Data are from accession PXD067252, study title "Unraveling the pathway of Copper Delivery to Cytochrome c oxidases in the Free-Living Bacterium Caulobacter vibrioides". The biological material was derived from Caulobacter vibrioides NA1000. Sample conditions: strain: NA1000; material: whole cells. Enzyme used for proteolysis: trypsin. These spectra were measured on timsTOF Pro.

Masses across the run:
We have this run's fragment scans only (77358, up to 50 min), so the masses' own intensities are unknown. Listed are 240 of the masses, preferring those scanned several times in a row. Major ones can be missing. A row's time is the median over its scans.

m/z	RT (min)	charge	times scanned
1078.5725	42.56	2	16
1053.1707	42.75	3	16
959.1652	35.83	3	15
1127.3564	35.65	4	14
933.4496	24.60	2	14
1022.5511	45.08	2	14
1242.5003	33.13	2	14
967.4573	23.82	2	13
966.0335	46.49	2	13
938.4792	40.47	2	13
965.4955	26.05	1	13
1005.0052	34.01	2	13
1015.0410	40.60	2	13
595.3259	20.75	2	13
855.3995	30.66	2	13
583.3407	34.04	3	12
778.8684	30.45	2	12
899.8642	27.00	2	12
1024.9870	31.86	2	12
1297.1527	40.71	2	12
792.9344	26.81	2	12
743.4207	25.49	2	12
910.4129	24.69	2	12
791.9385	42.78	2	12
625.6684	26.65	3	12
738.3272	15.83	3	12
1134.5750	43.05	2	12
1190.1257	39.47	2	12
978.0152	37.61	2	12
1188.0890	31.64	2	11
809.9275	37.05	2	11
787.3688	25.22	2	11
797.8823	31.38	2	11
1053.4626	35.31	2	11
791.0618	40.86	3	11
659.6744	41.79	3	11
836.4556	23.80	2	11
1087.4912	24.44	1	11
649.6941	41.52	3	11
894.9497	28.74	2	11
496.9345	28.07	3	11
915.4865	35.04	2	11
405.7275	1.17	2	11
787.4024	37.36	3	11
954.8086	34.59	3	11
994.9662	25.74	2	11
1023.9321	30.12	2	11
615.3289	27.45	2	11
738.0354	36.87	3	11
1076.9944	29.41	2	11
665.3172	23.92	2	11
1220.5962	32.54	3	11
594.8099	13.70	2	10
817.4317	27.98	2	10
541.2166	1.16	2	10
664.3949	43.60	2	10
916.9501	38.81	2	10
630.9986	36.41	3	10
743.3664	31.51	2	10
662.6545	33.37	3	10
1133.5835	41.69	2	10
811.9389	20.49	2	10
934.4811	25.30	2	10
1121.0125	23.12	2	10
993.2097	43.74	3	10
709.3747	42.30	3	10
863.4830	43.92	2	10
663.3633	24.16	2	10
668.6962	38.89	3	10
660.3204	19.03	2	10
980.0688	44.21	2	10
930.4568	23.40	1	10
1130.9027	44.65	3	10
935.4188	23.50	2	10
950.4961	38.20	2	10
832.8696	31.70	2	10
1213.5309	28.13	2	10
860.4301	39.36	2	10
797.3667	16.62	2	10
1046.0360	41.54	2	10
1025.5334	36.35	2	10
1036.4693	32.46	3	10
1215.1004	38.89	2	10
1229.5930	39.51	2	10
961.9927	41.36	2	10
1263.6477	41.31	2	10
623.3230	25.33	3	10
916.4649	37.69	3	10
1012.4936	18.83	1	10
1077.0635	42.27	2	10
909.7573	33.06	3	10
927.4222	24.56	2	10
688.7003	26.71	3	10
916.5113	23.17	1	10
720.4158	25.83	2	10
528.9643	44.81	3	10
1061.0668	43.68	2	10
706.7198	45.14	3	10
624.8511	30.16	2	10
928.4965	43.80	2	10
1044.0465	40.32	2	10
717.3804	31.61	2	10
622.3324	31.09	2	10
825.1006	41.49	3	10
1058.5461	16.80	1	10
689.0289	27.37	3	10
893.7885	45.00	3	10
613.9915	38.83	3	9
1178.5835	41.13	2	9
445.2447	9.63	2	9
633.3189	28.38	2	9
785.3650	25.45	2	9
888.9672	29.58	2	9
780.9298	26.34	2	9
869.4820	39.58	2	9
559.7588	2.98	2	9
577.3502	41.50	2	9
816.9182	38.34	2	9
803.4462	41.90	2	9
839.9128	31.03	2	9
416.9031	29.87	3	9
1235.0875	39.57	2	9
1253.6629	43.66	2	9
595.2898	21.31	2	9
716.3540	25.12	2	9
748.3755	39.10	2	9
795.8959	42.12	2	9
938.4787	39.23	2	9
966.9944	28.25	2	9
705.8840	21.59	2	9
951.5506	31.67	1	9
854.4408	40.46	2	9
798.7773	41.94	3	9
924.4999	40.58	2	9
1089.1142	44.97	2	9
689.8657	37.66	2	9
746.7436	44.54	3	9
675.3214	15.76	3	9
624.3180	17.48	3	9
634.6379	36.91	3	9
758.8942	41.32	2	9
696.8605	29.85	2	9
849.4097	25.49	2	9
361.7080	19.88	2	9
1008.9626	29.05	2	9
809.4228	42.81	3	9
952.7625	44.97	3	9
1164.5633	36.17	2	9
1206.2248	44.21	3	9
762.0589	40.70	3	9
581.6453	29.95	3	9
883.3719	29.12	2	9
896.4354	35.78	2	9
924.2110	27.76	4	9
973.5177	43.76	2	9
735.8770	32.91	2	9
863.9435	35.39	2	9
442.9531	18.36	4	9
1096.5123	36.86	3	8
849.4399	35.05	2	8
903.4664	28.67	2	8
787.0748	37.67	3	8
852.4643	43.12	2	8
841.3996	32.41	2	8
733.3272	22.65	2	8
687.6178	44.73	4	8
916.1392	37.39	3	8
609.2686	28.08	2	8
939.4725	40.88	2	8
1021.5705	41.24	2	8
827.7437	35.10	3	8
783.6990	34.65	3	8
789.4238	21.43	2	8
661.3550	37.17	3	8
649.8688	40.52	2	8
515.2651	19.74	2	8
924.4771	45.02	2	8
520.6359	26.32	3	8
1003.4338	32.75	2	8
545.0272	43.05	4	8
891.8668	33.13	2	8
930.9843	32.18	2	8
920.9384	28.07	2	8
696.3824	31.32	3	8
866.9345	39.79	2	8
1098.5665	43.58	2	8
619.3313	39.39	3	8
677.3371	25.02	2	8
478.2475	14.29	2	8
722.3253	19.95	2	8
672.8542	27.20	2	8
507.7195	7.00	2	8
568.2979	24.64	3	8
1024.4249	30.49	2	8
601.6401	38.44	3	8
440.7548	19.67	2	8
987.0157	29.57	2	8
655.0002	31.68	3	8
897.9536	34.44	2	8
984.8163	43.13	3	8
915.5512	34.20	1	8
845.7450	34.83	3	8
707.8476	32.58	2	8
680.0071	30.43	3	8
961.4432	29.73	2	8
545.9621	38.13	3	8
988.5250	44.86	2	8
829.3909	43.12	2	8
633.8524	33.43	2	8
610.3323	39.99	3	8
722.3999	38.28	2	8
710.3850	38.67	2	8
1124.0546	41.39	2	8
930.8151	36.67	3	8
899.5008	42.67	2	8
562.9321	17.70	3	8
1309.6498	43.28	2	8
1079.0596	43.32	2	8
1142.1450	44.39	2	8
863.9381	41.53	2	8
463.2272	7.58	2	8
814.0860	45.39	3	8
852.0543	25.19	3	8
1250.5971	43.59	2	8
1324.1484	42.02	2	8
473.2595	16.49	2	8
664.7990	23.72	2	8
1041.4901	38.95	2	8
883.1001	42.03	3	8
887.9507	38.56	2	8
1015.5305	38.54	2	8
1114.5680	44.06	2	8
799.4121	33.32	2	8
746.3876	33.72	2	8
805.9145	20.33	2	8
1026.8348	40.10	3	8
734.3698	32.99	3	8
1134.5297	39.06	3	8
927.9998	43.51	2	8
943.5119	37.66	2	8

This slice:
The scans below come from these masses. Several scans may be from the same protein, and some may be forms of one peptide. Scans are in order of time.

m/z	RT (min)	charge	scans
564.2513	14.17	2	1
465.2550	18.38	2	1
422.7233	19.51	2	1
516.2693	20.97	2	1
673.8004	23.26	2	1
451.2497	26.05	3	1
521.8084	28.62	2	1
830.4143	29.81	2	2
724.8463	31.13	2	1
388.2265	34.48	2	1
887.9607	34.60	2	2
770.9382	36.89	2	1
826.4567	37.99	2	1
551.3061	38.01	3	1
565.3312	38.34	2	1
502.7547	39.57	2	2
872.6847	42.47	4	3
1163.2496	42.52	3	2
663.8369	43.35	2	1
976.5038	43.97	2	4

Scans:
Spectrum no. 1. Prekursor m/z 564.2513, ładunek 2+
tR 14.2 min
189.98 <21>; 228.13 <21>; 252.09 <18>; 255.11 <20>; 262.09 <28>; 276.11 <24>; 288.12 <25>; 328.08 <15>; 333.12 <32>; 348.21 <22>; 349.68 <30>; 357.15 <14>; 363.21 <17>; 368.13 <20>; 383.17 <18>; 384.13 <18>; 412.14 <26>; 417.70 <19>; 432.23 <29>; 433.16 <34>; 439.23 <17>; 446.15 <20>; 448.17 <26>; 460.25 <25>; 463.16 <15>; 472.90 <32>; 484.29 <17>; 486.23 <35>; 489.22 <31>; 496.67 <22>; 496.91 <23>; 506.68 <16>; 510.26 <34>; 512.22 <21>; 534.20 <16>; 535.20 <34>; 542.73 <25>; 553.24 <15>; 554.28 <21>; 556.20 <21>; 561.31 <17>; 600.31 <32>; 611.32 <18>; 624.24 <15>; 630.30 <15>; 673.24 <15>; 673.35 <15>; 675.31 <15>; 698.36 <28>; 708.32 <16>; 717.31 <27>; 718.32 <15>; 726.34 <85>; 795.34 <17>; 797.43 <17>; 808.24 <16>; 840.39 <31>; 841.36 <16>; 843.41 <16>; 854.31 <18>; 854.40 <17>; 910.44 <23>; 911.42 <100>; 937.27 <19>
Assigned peaks: 439.23 (y3 +TYR), 510.26 (y4 +A), 611.32 (y5 +T), 726.34 (y6 +D), 840.39 (y7 +N), 911.42 (y8 +A), 288.12 (b3 +TDA), 708.32 (y6-18)
Match: TDANDTATYR, 0.99

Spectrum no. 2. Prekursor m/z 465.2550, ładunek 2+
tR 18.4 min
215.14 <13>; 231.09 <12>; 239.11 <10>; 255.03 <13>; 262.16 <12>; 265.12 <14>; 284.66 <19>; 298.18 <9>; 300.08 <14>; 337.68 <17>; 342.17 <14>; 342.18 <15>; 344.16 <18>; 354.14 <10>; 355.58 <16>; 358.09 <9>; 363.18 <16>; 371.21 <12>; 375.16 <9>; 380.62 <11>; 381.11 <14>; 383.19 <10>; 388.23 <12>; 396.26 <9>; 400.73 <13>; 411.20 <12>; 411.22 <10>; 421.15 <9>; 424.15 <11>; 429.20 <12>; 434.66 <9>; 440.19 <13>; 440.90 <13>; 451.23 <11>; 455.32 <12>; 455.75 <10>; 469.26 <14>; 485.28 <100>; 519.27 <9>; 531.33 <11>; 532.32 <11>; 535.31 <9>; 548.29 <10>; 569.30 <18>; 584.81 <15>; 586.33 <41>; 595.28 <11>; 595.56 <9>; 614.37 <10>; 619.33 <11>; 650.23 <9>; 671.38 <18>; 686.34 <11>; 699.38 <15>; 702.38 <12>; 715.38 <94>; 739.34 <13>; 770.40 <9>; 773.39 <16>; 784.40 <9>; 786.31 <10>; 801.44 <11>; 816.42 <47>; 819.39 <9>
Assigned peaks: 388.23 (y4), 485.28 (y5 +P), 586.33 (y6 +T), 715.38 (y7 +E), 816.42 (y8 +T), 215.14 (b2 +LT), 371.21 (y4-17), 569.30 (y6-17), 284.66 (y6-18^2+)
Match: LTETPGGVR, 0.99

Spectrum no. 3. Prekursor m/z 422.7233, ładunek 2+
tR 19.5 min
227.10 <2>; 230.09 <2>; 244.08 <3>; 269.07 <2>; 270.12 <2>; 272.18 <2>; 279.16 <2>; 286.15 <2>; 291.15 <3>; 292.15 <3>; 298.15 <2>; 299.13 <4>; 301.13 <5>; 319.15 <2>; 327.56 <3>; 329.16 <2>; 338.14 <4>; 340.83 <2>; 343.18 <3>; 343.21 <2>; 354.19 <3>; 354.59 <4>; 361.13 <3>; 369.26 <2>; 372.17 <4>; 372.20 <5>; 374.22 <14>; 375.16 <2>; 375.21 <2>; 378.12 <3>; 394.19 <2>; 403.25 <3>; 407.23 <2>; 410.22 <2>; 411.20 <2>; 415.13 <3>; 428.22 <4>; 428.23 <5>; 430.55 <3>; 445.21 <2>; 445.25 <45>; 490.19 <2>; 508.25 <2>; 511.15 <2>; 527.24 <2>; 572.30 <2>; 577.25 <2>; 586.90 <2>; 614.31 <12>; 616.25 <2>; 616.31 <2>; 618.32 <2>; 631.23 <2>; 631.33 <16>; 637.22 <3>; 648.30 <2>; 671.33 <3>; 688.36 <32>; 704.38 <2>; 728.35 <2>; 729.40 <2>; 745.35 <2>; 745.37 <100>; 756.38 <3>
Assigned peaks: 374.22 (y3 +AQR), 445.25 (y4 +A), 631.33 (y5 +W), 688.36 (y6 +G), 745.37 (y7 +G), 286.15 (y2-17), 428.22 (y4-17), 614.31 (y5-17), 671.33 (y6-17), 728.35 (y7-17), 301.13 (int GGW), 329.16 (int WAA), 372.17 (int GGWA)
Match: VGGWAAQR, 0.99

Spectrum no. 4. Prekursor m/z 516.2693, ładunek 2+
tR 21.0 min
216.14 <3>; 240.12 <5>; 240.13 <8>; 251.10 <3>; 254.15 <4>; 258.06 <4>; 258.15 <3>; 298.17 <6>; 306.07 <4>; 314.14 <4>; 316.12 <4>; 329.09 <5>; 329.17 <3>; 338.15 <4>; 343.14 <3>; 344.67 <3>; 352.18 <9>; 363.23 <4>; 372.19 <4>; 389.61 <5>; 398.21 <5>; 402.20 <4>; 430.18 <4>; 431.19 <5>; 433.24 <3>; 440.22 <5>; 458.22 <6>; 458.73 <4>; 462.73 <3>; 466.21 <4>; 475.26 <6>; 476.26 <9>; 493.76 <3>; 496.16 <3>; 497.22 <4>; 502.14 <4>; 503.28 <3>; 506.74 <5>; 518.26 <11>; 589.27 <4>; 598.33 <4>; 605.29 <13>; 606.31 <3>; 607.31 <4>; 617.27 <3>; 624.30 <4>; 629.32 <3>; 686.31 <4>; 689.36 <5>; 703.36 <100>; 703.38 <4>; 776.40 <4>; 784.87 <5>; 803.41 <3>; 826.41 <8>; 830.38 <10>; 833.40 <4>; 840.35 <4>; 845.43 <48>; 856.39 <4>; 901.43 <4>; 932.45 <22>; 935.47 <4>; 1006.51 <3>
Assigned peaks: 475.26 (y4), 606.31 (y5 +M), 703.36 (y6 +P), 352.18 (y6^2+), 845.43 (y8 +AA), 932.45 (y9 +S), 258.15 (b3 +VSA), 589.27 (y5-17), 458.22 (y9-17^2+), 240.13 (b3-18), 430.18 (int PMNS)
Match: VSAAPMNSVR, 0.99

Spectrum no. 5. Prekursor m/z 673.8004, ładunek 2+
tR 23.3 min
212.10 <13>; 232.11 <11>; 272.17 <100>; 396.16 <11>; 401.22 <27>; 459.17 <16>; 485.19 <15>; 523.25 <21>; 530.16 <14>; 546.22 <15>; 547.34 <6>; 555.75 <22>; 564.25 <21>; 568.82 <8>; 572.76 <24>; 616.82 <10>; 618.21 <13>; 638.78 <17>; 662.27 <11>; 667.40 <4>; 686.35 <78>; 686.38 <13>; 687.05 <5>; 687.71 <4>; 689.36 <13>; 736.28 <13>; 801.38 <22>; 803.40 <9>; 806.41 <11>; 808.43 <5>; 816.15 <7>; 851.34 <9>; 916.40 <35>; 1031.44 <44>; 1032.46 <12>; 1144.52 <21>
Assigned peaks: 272.17 (y2 +PR), 401.22 (y3 +E), 686.35 (y6 +PST), 801.38 (y7 +D), 916.40 (y8 +D), 1031.44 (y9 +D), 1144.52 (y10 +I), 572.76 (y10^2+), 546.22 (b5), 564.25 (y10-17^2+), 459.17 (int IDDD)
Match: AMIDDDPSTEPR, 0.99

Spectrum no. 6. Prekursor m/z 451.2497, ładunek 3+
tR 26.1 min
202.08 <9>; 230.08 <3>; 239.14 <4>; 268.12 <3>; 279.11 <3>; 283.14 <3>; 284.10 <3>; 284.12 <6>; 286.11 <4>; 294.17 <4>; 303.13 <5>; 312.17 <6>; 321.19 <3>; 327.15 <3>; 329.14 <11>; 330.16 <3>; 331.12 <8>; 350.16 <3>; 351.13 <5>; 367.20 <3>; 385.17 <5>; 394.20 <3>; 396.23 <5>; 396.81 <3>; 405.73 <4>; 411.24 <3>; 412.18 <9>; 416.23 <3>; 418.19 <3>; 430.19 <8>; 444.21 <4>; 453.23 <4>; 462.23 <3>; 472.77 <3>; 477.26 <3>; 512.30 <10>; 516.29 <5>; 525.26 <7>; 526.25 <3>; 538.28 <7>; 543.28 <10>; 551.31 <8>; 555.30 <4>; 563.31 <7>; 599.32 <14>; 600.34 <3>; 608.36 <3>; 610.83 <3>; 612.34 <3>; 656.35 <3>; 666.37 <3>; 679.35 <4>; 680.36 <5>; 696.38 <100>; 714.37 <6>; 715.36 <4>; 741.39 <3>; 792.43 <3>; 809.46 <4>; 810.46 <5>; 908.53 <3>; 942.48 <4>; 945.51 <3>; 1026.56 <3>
Assigned peaks: nothing assigned
Match: unassigned
Part of the spectrum fits: LTNNVLPSTVHR (3+), giving 512.30 (y4), 599.32 (y5), 696.38 (y6), 809.46 (y7), 908.53 (y8)

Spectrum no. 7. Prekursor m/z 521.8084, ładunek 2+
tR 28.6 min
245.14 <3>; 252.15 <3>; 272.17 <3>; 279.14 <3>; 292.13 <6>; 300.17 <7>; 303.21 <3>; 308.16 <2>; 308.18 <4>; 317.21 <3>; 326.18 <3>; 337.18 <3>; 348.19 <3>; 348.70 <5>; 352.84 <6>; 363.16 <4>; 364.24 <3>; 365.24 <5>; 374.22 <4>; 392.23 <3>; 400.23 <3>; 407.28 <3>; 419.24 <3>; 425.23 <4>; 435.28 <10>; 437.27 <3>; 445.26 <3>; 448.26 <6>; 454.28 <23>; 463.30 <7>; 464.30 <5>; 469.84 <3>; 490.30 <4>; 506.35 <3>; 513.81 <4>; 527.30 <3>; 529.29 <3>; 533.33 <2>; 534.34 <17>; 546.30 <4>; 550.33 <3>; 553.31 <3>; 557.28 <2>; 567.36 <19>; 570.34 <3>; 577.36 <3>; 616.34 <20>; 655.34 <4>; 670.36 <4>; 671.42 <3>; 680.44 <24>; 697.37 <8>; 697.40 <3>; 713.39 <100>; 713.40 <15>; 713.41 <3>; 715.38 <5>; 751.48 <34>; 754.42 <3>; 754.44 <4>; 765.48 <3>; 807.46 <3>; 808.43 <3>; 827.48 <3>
Assigned peaks: 317.21 (y3 +VAK), 454.28 (y4 +H), 567.36 (y5 +L), 680.44 (y6 +L), 751.48 (y7 +A), 292.13 (b3 +AGY), 363.16 (b4 +A), 550.33 (y5-17), 807.46 (b8-18), 463.30 (int LLHV)
Match: AGYALLHVAK, 0.99

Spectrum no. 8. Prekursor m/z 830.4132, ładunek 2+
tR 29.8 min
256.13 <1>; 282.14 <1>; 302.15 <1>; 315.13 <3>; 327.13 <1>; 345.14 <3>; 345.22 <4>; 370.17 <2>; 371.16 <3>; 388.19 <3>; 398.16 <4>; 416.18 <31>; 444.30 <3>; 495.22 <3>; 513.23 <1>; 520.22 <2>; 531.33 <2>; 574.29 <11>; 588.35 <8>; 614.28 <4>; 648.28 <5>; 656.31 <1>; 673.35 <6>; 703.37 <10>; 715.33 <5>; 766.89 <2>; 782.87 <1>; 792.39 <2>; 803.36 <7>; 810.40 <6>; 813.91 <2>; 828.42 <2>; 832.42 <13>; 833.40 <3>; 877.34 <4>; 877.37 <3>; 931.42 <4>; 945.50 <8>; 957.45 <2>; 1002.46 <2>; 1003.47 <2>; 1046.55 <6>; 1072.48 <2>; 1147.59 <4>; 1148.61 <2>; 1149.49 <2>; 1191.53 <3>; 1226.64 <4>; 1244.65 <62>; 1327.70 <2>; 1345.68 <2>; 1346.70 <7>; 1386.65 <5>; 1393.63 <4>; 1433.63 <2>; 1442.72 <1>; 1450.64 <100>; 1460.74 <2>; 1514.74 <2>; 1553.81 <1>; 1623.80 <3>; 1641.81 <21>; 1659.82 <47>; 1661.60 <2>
Assigned peaks: 345.22 (y3 +AVR), 444.30 (y4 +V), 531.33 (y5 +S), 588.35 (y6 +G), 703.37 (y7 +D), 832.42 (y8 +E), 945.50 (y9 +L), 1046.55 (y10 +T), 1147.59 (y11 +T), 574.29 (y11^2+), 1244.65 (y12 +P), 1345.68 (y13 +T), 673.35 (y13^2+), 1460.74 (y14 +D), 315.13 (b4), 416.18 (b5 +T), 513.23 (b6 +P), 614.28 (b7 +T), 715.33 (b8 +T), 828.42 (b9 +L), 957.45 (b10 +E), 1072.48 (b11 +D), 1386.65 (b15), 1226.64 (y12-18), 1327.70 (y13-18), 1442.72 (y14-18), 1514.74 (y15-17), 398.16 (b5-18), 495.22 (b6-18), 810.40 (b9-18), 1659.82 (precursor)
Match: GAADTPTTLEDGSVAVR, 0.99

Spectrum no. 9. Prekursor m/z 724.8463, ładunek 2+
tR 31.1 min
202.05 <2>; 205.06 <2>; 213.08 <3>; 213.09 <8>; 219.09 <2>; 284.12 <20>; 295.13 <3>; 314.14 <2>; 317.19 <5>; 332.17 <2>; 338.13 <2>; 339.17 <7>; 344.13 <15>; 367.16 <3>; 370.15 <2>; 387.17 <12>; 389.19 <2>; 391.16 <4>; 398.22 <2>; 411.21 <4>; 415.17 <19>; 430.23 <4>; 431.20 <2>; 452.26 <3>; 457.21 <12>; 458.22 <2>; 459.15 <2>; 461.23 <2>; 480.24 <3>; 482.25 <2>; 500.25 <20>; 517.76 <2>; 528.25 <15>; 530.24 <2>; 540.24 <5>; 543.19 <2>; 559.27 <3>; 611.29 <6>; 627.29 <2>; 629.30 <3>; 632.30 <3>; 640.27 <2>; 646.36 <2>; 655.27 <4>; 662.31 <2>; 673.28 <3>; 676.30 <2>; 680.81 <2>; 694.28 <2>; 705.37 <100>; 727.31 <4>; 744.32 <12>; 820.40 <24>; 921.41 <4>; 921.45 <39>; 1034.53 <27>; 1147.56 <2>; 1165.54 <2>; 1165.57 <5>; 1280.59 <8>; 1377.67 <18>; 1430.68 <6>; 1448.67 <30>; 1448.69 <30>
Assigned peaks: 317.19 (y3 +AAR), 705.37 (y6 +PQY), 820.40 (y7 +D), 921.45 (y8 +T), 461.23 (y8^2+), 1034.53 (y9 +L), 517.76 (y9^2+), 1165.57 (y10 +M), 1280.59 (y11 +D), 1377.67 (y12 +P), 284.12 (b3 +APD), 415.17 (b4 +M), 528.25 (b5 +L), 629.30 (b6 +T), 744.32 (b7 +D), 1147.56 (y10-18), 680.81 (y12-17^2+), 611.29 (b6-18), 387.17 (a4), 500.25 (a5), 1448.69 (precursor), 213.09 (int PD), 314.14 (int TDP), 344.13 (int PDM), 389.19 (int PQY), 457.21 (int PDML)
Match: APDMLTDPQYAAR, 0.99

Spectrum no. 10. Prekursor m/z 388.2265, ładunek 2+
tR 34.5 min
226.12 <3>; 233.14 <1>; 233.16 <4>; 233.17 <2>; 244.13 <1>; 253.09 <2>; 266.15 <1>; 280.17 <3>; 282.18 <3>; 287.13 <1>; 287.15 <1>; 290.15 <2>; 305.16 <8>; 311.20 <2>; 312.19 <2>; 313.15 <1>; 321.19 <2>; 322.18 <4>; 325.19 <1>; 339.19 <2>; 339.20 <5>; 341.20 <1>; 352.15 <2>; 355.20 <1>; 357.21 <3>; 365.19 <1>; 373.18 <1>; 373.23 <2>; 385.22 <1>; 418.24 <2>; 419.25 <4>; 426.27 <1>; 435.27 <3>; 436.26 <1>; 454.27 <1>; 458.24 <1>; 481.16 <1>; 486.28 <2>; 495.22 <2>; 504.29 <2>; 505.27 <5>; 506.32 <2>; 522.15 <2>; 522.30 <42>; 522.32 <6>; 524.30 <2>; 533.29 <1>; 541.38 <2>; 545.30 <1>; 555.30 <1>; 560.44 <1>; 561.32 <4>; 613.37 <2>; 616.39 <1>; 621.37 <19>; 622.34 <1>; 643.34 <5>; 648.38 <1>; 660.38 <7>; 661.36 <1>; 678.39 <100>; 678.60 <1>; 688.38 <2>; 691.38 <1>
Assigned peaks: 322.18 (y2 +FR), 435.27 (y3 +L), 522.30 (y4 +S), 621.37 (y5 +V), 678.39 (y6 +G), 454.27 (b5), 305.16 (y2-17), 418.24 (y3-17), 505.27 (y4-17), 660.38 (y6-18), 661.36 (y6-17), 436.26 (b5-18), 226.12 (int GVS-18), 244.13 (int GVS), 357.21 (int GVSL)
Match: PGVSLFR, 0.99

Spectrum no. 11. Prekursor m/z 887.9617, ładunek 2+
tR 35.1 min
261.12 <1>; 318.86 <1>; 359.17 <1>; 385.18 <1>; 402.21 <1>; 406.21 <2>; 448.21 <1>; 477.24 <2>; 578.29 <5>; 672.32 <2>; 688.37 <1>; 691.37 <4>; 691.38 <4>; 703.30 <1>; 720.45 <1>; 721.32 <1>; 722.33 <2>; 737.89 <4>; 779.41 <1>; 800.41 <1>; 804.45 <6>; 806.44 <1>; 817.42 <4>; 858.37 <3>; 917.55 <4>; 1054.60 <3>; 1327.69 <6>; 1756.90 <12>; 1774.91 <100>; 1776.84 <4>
Assigned peaks: 406.21 (y4), 477.24 (y5 +A), 578.29 (y6 +T), 691.37 (y7 +L), 804.45 (y8 +L), 917.55 (y9 +L), 1054.60 (y10 +H), 1327.69 (y13 +GTD), 737.89 (y14^2+ +F), 448.21 (b5), 721.32 (b8 +GTD), 858.37 (b9 +H), 779.41 (y15-18^2+), 703.30 (b8-18), 1774.91 (precursor)
Match: AAGTFGTDHLLLTASGSR, 0.99

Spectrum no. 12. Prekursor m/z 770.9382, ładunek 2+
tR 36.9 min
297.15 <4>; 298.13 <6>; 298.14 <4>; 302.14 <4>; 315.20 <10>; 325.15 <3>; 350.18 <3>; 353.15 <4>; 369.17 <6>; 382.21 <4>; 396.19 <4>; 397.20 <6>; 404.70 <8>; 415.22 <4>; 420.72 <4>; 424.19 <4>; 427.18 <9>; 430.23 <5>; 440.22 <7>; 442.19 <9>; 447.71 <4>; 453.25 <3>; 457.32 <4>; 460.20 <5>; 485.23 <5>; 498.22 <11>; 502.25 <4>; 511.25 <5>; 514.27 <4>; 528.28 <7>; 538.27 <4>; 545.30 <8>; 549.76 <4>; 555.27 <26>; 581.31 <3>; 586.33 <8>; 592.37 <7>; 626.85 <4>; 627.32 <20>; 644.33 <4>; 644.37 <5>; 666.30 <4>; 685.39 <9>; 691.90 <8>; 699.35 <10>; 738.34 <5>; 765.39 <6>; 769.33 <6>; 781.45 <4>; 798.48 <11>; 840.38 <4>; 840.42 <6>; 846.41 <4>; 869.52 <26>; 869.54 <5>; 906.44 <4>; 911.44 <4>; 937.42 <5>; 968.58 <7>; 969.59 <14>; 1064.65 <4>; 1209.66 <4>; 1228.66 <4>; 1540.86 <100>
Assigned peaks: 315.20 (y3 +PAK), 430.23 (y4 +D), 586.33 (y5 +R), 685.39 (y6 +V), 798.48 (y7 +L), 869.52 (y8 +A), 968.58 (y9 +V), 691.90 (y13^2+), 460.20 (b5), 781.45 (y7-17), 1064.65 (y10-17), 442.19 (b5-18), 555.27 (b6-18), 1209.66 (b12-17), 1540.86 (precursor), 415.22 (int AETL)
Match: ASAETLVALVRDPAK, 0.99

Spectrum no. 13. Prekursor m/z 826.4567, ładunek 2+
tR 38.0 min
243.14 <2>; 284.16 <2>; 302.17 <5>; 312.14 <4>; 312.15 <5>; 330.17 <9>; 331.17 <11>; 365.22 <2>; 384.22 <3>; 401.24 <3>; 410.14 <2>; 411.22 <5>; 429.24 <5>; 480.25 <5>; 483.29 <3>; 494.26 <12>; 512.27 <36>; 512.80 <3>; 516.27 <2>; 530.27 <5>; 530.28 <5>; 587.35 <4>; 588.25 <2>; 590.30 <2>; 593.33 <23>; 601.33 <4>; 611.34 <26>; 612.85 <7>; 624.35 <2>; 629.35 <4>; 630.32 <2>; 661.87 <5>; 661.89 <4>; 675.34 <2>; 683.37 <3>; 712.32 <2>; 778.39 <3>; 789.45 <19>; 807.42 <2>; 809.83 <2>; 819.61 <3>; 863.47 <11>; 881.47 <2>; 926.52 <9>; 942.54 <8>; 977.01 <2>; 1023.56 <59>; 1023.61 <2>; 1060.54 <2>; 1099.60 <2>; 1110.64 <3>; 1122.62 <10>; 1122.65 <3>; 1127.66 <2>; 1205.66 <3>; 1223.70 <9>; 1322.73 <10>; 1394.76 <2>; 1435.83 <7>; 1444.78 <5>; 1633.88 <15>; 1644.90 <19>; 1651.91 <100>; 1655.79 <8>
Assigned peaks: 593.33 (y5), 789.45 (y7 +PV), 926.52 (y8 +H), 1023.56 (y9 +P), 1122.62 (y10 +V), 1223.70 (y11 +T), 1322.73 (y12 +V), 661.89 (y12^2+), 1435.83 (y13 +I), 330.17 (b3 +ESI), 429.24 (b4 +V), 530.28 (b5 +T), 629.35 (b6 +V), 863.47 (b8 +PH), 1205.66 (y11-18), 312.15 (b3-18), 411.22 (b4-18), 512.27 (b5-18), 611.34 (b6-18), 302.17 (a3), 1651.91 (precursor)
Match: ESIVTVPHPVFGEIK, 0.99

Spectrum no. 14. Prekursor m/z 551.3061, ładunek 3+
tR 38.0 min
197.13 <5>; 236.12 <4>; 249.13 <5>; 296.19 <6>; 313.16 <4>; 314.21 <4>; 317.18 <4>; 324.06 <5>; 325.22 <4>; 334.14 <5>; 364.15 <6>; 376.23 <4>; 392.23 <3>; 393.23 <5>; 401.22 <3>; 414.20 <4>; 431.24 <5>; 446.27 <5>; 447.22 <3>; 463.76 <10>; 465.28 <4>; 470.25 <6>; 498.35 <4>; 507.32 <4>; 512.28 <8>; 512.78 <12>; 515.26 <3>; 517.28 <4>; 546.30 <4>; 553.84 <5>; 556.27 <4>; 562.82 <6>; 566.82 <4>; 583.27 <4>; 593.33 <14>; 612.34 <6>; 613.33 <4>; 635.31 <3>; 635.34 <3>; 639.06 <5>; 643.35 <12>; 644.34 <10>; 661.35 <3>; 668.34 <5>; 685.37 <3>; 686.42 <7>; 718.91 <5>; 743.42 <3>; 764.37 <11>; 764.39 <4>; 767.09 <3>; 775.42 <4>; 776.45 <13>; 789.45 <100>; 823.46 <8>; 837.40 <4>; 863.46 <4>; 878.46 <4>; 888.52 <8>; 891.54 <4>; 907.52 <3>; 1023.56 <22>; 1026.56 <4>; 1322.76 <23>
Same neutral mass as scan 13, in a different charge state and at about the same time. The peaks in common include scan 13's b8, y5, y7 and y9.
Assigned peaks: 446.27 (y4), 593.33 (y5 +F), 789.45 (y7 +PV), 463.76 (y8^2+ +H), 1023.56 (y9 +P), 512.28 (y9^2+), 612.34 (y11^2+ +TV), 1322.76 (y12 +V), 863.46 (b8), 197.13 (int VP), 314.21 (int IVT), 334.14 (int FGE), 401.22 (int PVFG), 431.24 (int VPHP), 447.22 (int FGEI), 643.35 (int PVFGEI)
Match: ESIVTVPHPVFGEIK, 0.99

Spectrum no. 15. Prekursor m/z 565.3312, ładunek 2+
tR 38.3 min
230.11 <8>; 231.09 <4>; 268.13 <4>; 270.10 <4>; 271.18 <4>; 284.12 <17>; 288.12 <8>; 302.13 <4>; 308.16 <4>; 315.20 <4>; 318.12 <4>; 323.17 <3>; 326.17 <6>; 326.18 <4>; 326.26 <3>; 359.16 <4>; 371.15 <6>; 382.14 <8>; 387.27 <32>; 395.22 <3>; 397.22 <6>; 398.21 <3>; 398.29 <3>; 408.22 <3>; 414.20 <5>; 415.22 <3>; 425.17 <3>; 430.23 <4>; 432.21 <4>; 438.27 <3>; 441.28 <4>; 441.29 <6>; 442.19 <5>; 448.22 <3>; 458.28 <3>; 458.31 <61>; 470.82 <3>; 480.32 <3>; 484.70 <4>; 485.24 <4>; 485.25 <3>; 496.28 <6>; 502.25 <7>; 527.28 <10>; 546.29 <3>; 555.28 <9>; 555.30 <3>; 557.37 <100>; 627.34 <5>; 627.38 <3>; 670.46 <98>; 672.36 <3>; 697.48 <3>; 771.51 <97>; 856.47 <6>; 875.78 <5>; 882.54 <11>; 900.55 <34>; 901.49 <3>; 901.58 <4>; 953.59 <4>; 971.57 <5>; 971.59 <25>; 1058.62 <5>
Compared with scan 12, this peptide measures about 411.21 Da lighter. Shifted by that mass: scan 12's y7 to 387.27 (y3 here), y8 to 458.31 (y4 here), y9 to 557.37 (y5 here).
Assigned peaks: 387.27 (y3 +LVR), 458.31 (y4 +A), 557.37 (y5 +V), 670.46 (y6 +L), 771.51 (y7 +T), 900.55 (y8 +E), 971.59 (y9 +A), 1058.62 (y10 +S), 230.11 (b3 +ASA), 359.16 (b4 +E), 672.36 (b7 +TLV), 856.47 (b9 +AL), 441.28 (y4-17), 882.54 (y8-18), 953.59 (y9-18), 442.19 (b5-18), 555.28 (b6-18), 288.12 (int SAE), 302.13 (int AET)
Match: ASAETLVALVR, 0.99

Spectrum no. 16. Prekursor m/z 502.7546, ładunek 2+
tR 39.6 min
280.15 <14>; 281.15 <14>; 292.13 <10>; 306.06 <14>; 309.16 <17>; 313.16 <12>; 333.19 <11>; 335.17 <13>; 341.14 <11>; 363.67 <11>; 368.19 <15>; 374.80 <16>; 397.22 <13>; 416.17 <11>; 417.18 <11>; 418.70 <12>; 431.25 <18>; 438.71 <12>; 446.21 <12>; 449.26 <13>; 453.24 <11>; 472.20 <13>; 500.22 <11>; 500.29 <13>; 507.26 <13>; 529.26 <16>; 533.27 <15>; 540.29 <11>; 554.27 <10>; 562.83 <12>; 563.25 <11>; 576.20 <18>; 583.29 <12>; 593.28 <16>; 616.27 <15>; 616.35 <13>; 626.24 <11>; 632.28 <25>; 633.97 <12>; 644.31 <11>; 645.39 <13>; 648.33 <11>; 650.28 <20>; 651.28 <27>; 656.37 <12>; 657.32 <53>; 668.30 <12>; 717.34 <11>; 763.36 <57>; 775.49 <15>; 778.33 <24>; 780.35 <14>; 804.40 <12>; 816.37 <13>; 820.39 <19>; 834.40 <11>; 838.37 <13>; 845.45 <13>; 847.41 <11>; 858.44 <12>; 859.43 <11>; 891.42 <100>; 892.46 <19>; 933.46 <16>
Assigned peaks: 648.33 (y4), 763.36 (y5 +D), 820.39 (y6 +G), 891.42 (y7 +A), 446.21 (y7^2+), 644.31 (b6)
Match: LAGDTWWR, 0.75; alternatively another sequence or form, 0.25

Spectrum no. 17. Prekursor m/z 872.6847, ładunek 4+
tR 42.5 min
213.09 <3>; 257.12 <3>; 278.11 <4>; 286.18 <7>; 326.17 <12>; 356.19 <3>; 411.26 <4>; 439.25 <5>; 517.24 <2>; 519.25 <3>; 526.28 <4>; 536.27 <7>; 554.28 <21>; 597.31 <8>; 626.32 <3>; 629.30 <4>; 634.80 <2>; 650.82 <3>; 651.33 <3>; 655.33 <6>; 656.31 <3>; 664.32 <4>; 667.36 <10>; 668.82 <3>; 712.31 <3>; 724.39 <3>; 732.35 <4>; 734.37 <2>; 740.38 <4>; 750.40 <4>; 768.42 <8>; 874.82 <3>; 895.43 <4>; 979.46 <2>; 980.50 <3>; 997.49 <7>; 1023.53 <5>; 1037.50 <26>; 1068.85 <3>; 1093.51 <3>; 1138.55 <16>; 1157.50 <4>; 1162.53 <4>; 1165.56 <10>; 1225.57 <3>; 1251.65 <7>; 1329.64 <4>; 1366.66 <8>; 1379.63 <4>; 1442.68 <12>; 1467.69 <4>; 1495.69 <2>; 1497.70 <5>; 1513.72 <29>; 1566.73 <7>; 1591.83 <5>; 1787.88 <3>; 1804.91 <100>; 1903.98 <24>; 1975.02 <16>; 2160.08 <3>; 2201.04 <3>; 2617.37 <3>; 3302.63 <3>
Assigned peaks: 597.31 (y5), 1037.50 (y9), 519.25 (y9^2+), 1138.55 (y10 +T), 1251.65 (y11 +I), 626.32 (y11^2+), 1366.66 (y12 +D), 740.38 (y13^2+ +I), 1804.91 (y16 +PDL), 1903.98 (y17 +V), 1975.02 (y18 +A), 1023.53 (y19^2+ +A), 2160.08 (y20 +N), 286.18 (b3 +SVV), 997.49 (b9), 1165.56 (b11 +PA), 1442.68 (b13 +YN), 1513.72 (b14 +A), 1787.88 (y16-17), 979.46 (b9-18), 656.31 (b12-17^2+), 1495.69 (b14-18), 1566.73 (b15-18), 213.09 (int PD), 257.12 (int NAA), 278.11 (int YN), 326.17 (int PDL), 356.19 (int NAAV), 439.25 (int PDLI), 517.24 (int PAYNA), 554.28 (int PDLID), 667.36 (int PDLIDI)
Match: SVVMDLNHTPAYNAAVPDLIDITPDEVAQHNK, 0.90

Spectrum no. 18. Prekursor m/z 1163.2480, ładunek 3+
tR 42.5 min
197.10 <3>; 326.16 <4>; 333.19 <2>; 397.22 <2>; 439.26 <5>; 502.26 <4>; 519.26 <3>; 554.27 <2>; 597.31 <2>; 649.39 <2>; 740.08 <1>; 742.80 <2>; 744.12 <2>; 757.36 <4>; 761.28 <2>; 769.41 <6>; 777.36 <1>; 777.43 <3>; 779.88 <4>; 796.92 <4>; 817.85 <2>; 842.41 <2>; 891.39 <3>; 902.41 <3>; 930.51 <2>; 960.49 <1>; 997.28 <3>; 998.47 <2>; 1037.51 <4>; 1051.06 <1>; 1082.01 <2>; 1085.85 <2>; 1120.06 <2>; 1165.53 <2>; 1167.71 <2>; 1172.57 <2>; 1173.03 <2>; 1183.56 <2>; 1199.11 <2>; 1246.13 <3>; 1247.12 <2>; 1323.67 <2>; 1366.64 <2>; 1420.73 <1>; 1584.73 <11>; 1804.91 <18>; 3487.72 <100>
Same neutral mass as scan 17, in a different charge state and at about the same time. Recurring here: that scan's y5, y9, y9^2+, y12 and y16.
Assigned peaks: 597.31 (y5), 1037.51 (y9), 519.26 (y9^2+), 1366.64 (y12 +DIT), 796.92 (y14^2+ +LI), 1804.91 (y16 +PD), 1246.13 (y23^2+), 757.36 (b14^2+), 1584.73 (b15 +A), 842.41 (b16^2+ +V), 3487.72 (precursor), 439.26 (int PDLI)
Match: SVVMDLNHTPAYNAAVPDLIDITPDEVAQHNK, 0.90

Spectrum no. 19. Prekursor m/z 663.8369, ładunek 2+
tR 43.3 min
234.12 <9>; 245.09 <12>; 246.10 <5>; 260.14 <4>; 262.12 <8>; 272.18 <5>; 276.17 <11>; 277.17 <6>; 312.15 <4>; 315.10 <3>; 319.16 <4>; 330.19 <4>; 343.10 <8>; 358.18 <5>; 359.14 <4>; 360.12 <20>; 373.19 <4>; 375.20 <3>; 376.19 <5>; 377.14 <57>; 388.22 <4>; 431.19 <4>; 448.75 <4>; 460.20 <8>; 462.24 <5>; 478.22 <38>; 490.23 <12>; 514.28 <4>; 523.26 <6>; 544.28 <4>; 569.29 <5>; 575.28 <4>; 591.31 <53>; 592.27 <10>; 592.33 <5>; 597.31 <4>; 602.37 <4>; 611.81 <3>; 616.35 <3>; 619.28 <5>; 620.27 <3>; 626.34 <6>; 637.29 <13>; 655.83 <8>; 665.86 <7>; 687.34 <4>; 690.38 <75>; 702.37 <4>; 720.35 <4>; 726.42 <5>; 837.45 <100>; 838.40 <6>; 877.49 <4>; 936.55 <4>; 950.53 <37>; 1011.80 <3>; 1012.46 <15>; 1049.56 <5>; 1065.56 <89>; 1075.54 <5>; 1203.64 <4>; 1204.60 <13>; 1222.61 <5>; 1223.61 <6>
Assigned peaks: 276.17 (y2 +TR), 478.22 (y4 +SD), 591.31 (y5 +I), 690.38 (y6 +V), 837.45 (y7 +F), 950.53 (y8 +I), 1065.56 (y9 +D), 262.12 (b2 +NF), 377.14 (b3 +D), 490.23 (b4 +I), 637.29 (b5 +F), 373.19 (y3-18), 245.09 (b2-17), 359.14 (b3-18), 360.12 (b3-17), 619.28 (b5-18), 620.27 (b5-17), 523.26 (int FDIF)
Match: NFDIFVISDTR, 0.99

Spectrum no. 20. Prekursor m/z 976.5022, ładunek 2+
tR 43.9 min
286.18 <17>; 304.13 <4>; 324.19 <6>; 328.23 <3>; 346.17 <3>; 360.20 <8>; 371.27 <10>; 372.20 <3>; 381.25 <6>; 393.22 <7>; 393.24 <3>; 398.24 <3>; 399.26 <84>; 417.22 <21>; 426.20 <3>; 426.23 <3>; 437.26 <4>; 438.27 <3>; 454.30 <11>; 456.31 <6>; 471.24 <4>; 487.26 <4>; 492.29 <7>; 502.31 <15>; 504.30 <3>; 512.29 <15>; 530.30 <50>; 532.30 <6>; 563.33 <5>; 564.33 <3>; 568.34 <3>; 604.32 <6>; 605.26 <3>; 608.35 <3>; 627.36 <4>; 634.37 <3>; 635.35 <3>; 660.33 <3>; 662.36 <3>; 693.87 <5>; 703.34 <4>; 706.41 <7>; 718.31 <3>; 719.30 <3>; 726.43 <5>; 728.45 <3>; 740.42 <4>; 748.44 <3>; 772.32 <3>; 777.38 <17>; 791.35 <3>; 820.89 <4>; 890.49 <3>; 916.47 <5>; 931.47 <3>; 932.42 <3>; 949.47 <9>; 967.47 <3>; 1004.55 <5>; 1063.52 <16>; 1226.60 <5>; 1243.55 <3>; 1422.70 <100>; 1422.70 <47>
Assigned peaks: 393.22 (y3 +FAR), 492.29 (y4 +V), 563.33 (y5 +A), 634.37 (y6 +A), 949.47 (y9 +EDA), 1063.52 (y10 +N), 1226.60 (y11 +Y), 1422.70 (y13 +PV), 777.38 (y14^2+ +M), 286.18 (b3 +TAI), 399.26 (b4 +L), 530.30 (b5 +M), 627.36 (b6 +P), 726.43 (b7 +V), 931.47 (y9-18), 703.34 (y13-17^2+), 381.25 (b4-18), 512.29 (b5-18), 371.27 (a4), 502.31 (a5), 360.20 (int PVY), 718.31 (int PVYNED)
Match: TAILMPVYNEDAAAVFAR, 0.99

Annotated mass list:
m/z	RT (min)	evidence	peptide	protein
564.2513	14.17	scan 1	TDANDTATYR	Trans-feruloyl-CoA hydratase (A0A0H3C972)
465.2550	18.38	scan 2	LTETPGGVR	CoA-transferase family III protein (A0A0H3CE04)
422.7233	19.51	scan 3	VGGWAAQR	opgH
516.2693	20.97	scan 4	VSAAPMNSVR	Photosystem II stability/assembly factor-like protein (A0A0H3C720)
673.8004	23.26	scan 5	AMIDDDPSTEPR	Integral membrane protein (A0A0H3C7S8)
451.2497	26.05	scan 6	unknown	-
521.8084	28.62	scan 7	AGYALLHVAK	Transporter, drug/metabolite exporter family (A0A0H3CAU2)
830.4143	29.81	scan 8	GAADTPTTLEDGSVAVR	Iron-regulated outer membrane virulence protein (A0A0H3C8V7)
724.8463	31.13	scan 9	APDMLTDPQYAAR	CoA-transferase family III protein (A0A0H3CE04)
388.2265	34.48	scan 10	PGVSLFR	Iron-regulated outer membrane virulence protein (A0A0H3C8V7)
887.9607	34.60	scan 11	AAGTFGTDHLLLTASGSR	Iron-regulated outer membrane virulence protein (A0A0H3C8V7)
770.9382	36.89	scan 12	ASAETLVALVRDPAK	Triphenylmethane reductase (TMR)-like protein (A0A0H3CDD8)
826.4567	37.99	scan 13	ESIVTVPHPVFGEIK	CoA-transferase family III protein (A0A0H3CE04)
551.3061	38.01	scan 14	ESIVTVPHPVFGEIK	CoA-transferase family III protein (A0A0H3CE04)
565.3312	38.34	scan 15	ASAETLVALVR	Triphenylmethane reductase (TMR)-like protein (A0A0H3CDD8)
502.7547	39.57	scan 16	LAGDTWWR (uncertain)	a variant or close relative of Iron-regulated outer membrane virulence protein (A0A0H3C8V7), if the peptide is right
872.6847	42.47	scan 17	SVVMDLNHTPAYNAAVPDLIDITPDEVAQHNK	Integral membrane protein (A0A0H3C7S8)
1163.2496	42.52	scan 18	SVVMDLNHTPAYNAAVPDLIDITPDEVAQHNK	Integral membrane protein (A0A0H3C7S8)
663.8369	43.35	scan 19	NFDIFVISDTR	opgH
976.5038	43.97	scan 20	TAILMPVYNEDAAAVFAR	opgH

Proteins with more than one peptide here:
- Scans 2, 9, 13 and 14: 3 peptides of CoA-transferase family III protein (CCNA_03677, A0A0H3CE04). These scans cover residues 325-352 and 360-368 of its 403 residues.
- Scans 3, 19 and 20: 3 peptides of Glucans biosynthesis glucosyltransferase H (opgH, B8GX72). These scans cover residues 145-162, 178-188 and 541-548 of its 663 residues.
- Scans 5, 17 and 18: 2 peptides of Integral membrane protein (CCNA_01295, A0A0H3C7S8). These scans cover residues 112-123 and 213-244 of its 246 residues.
- Scans 8, 10 and 11: 3 peptides of Iron-regulated outer membrane virulence protein (CCNA_01196, A0A0H3C8V7). These scans cover residues 53-59, 162-179 and 192-208 of its 659 residues. Scan 16 may belong here too.
- Scans 12 and 15: 2 peptides of Triphenylmethane reductase (TMR)-like protein (CCNA_03480, A0A0H3CDD8). These scans cover residues 25-39 of its 284 residues.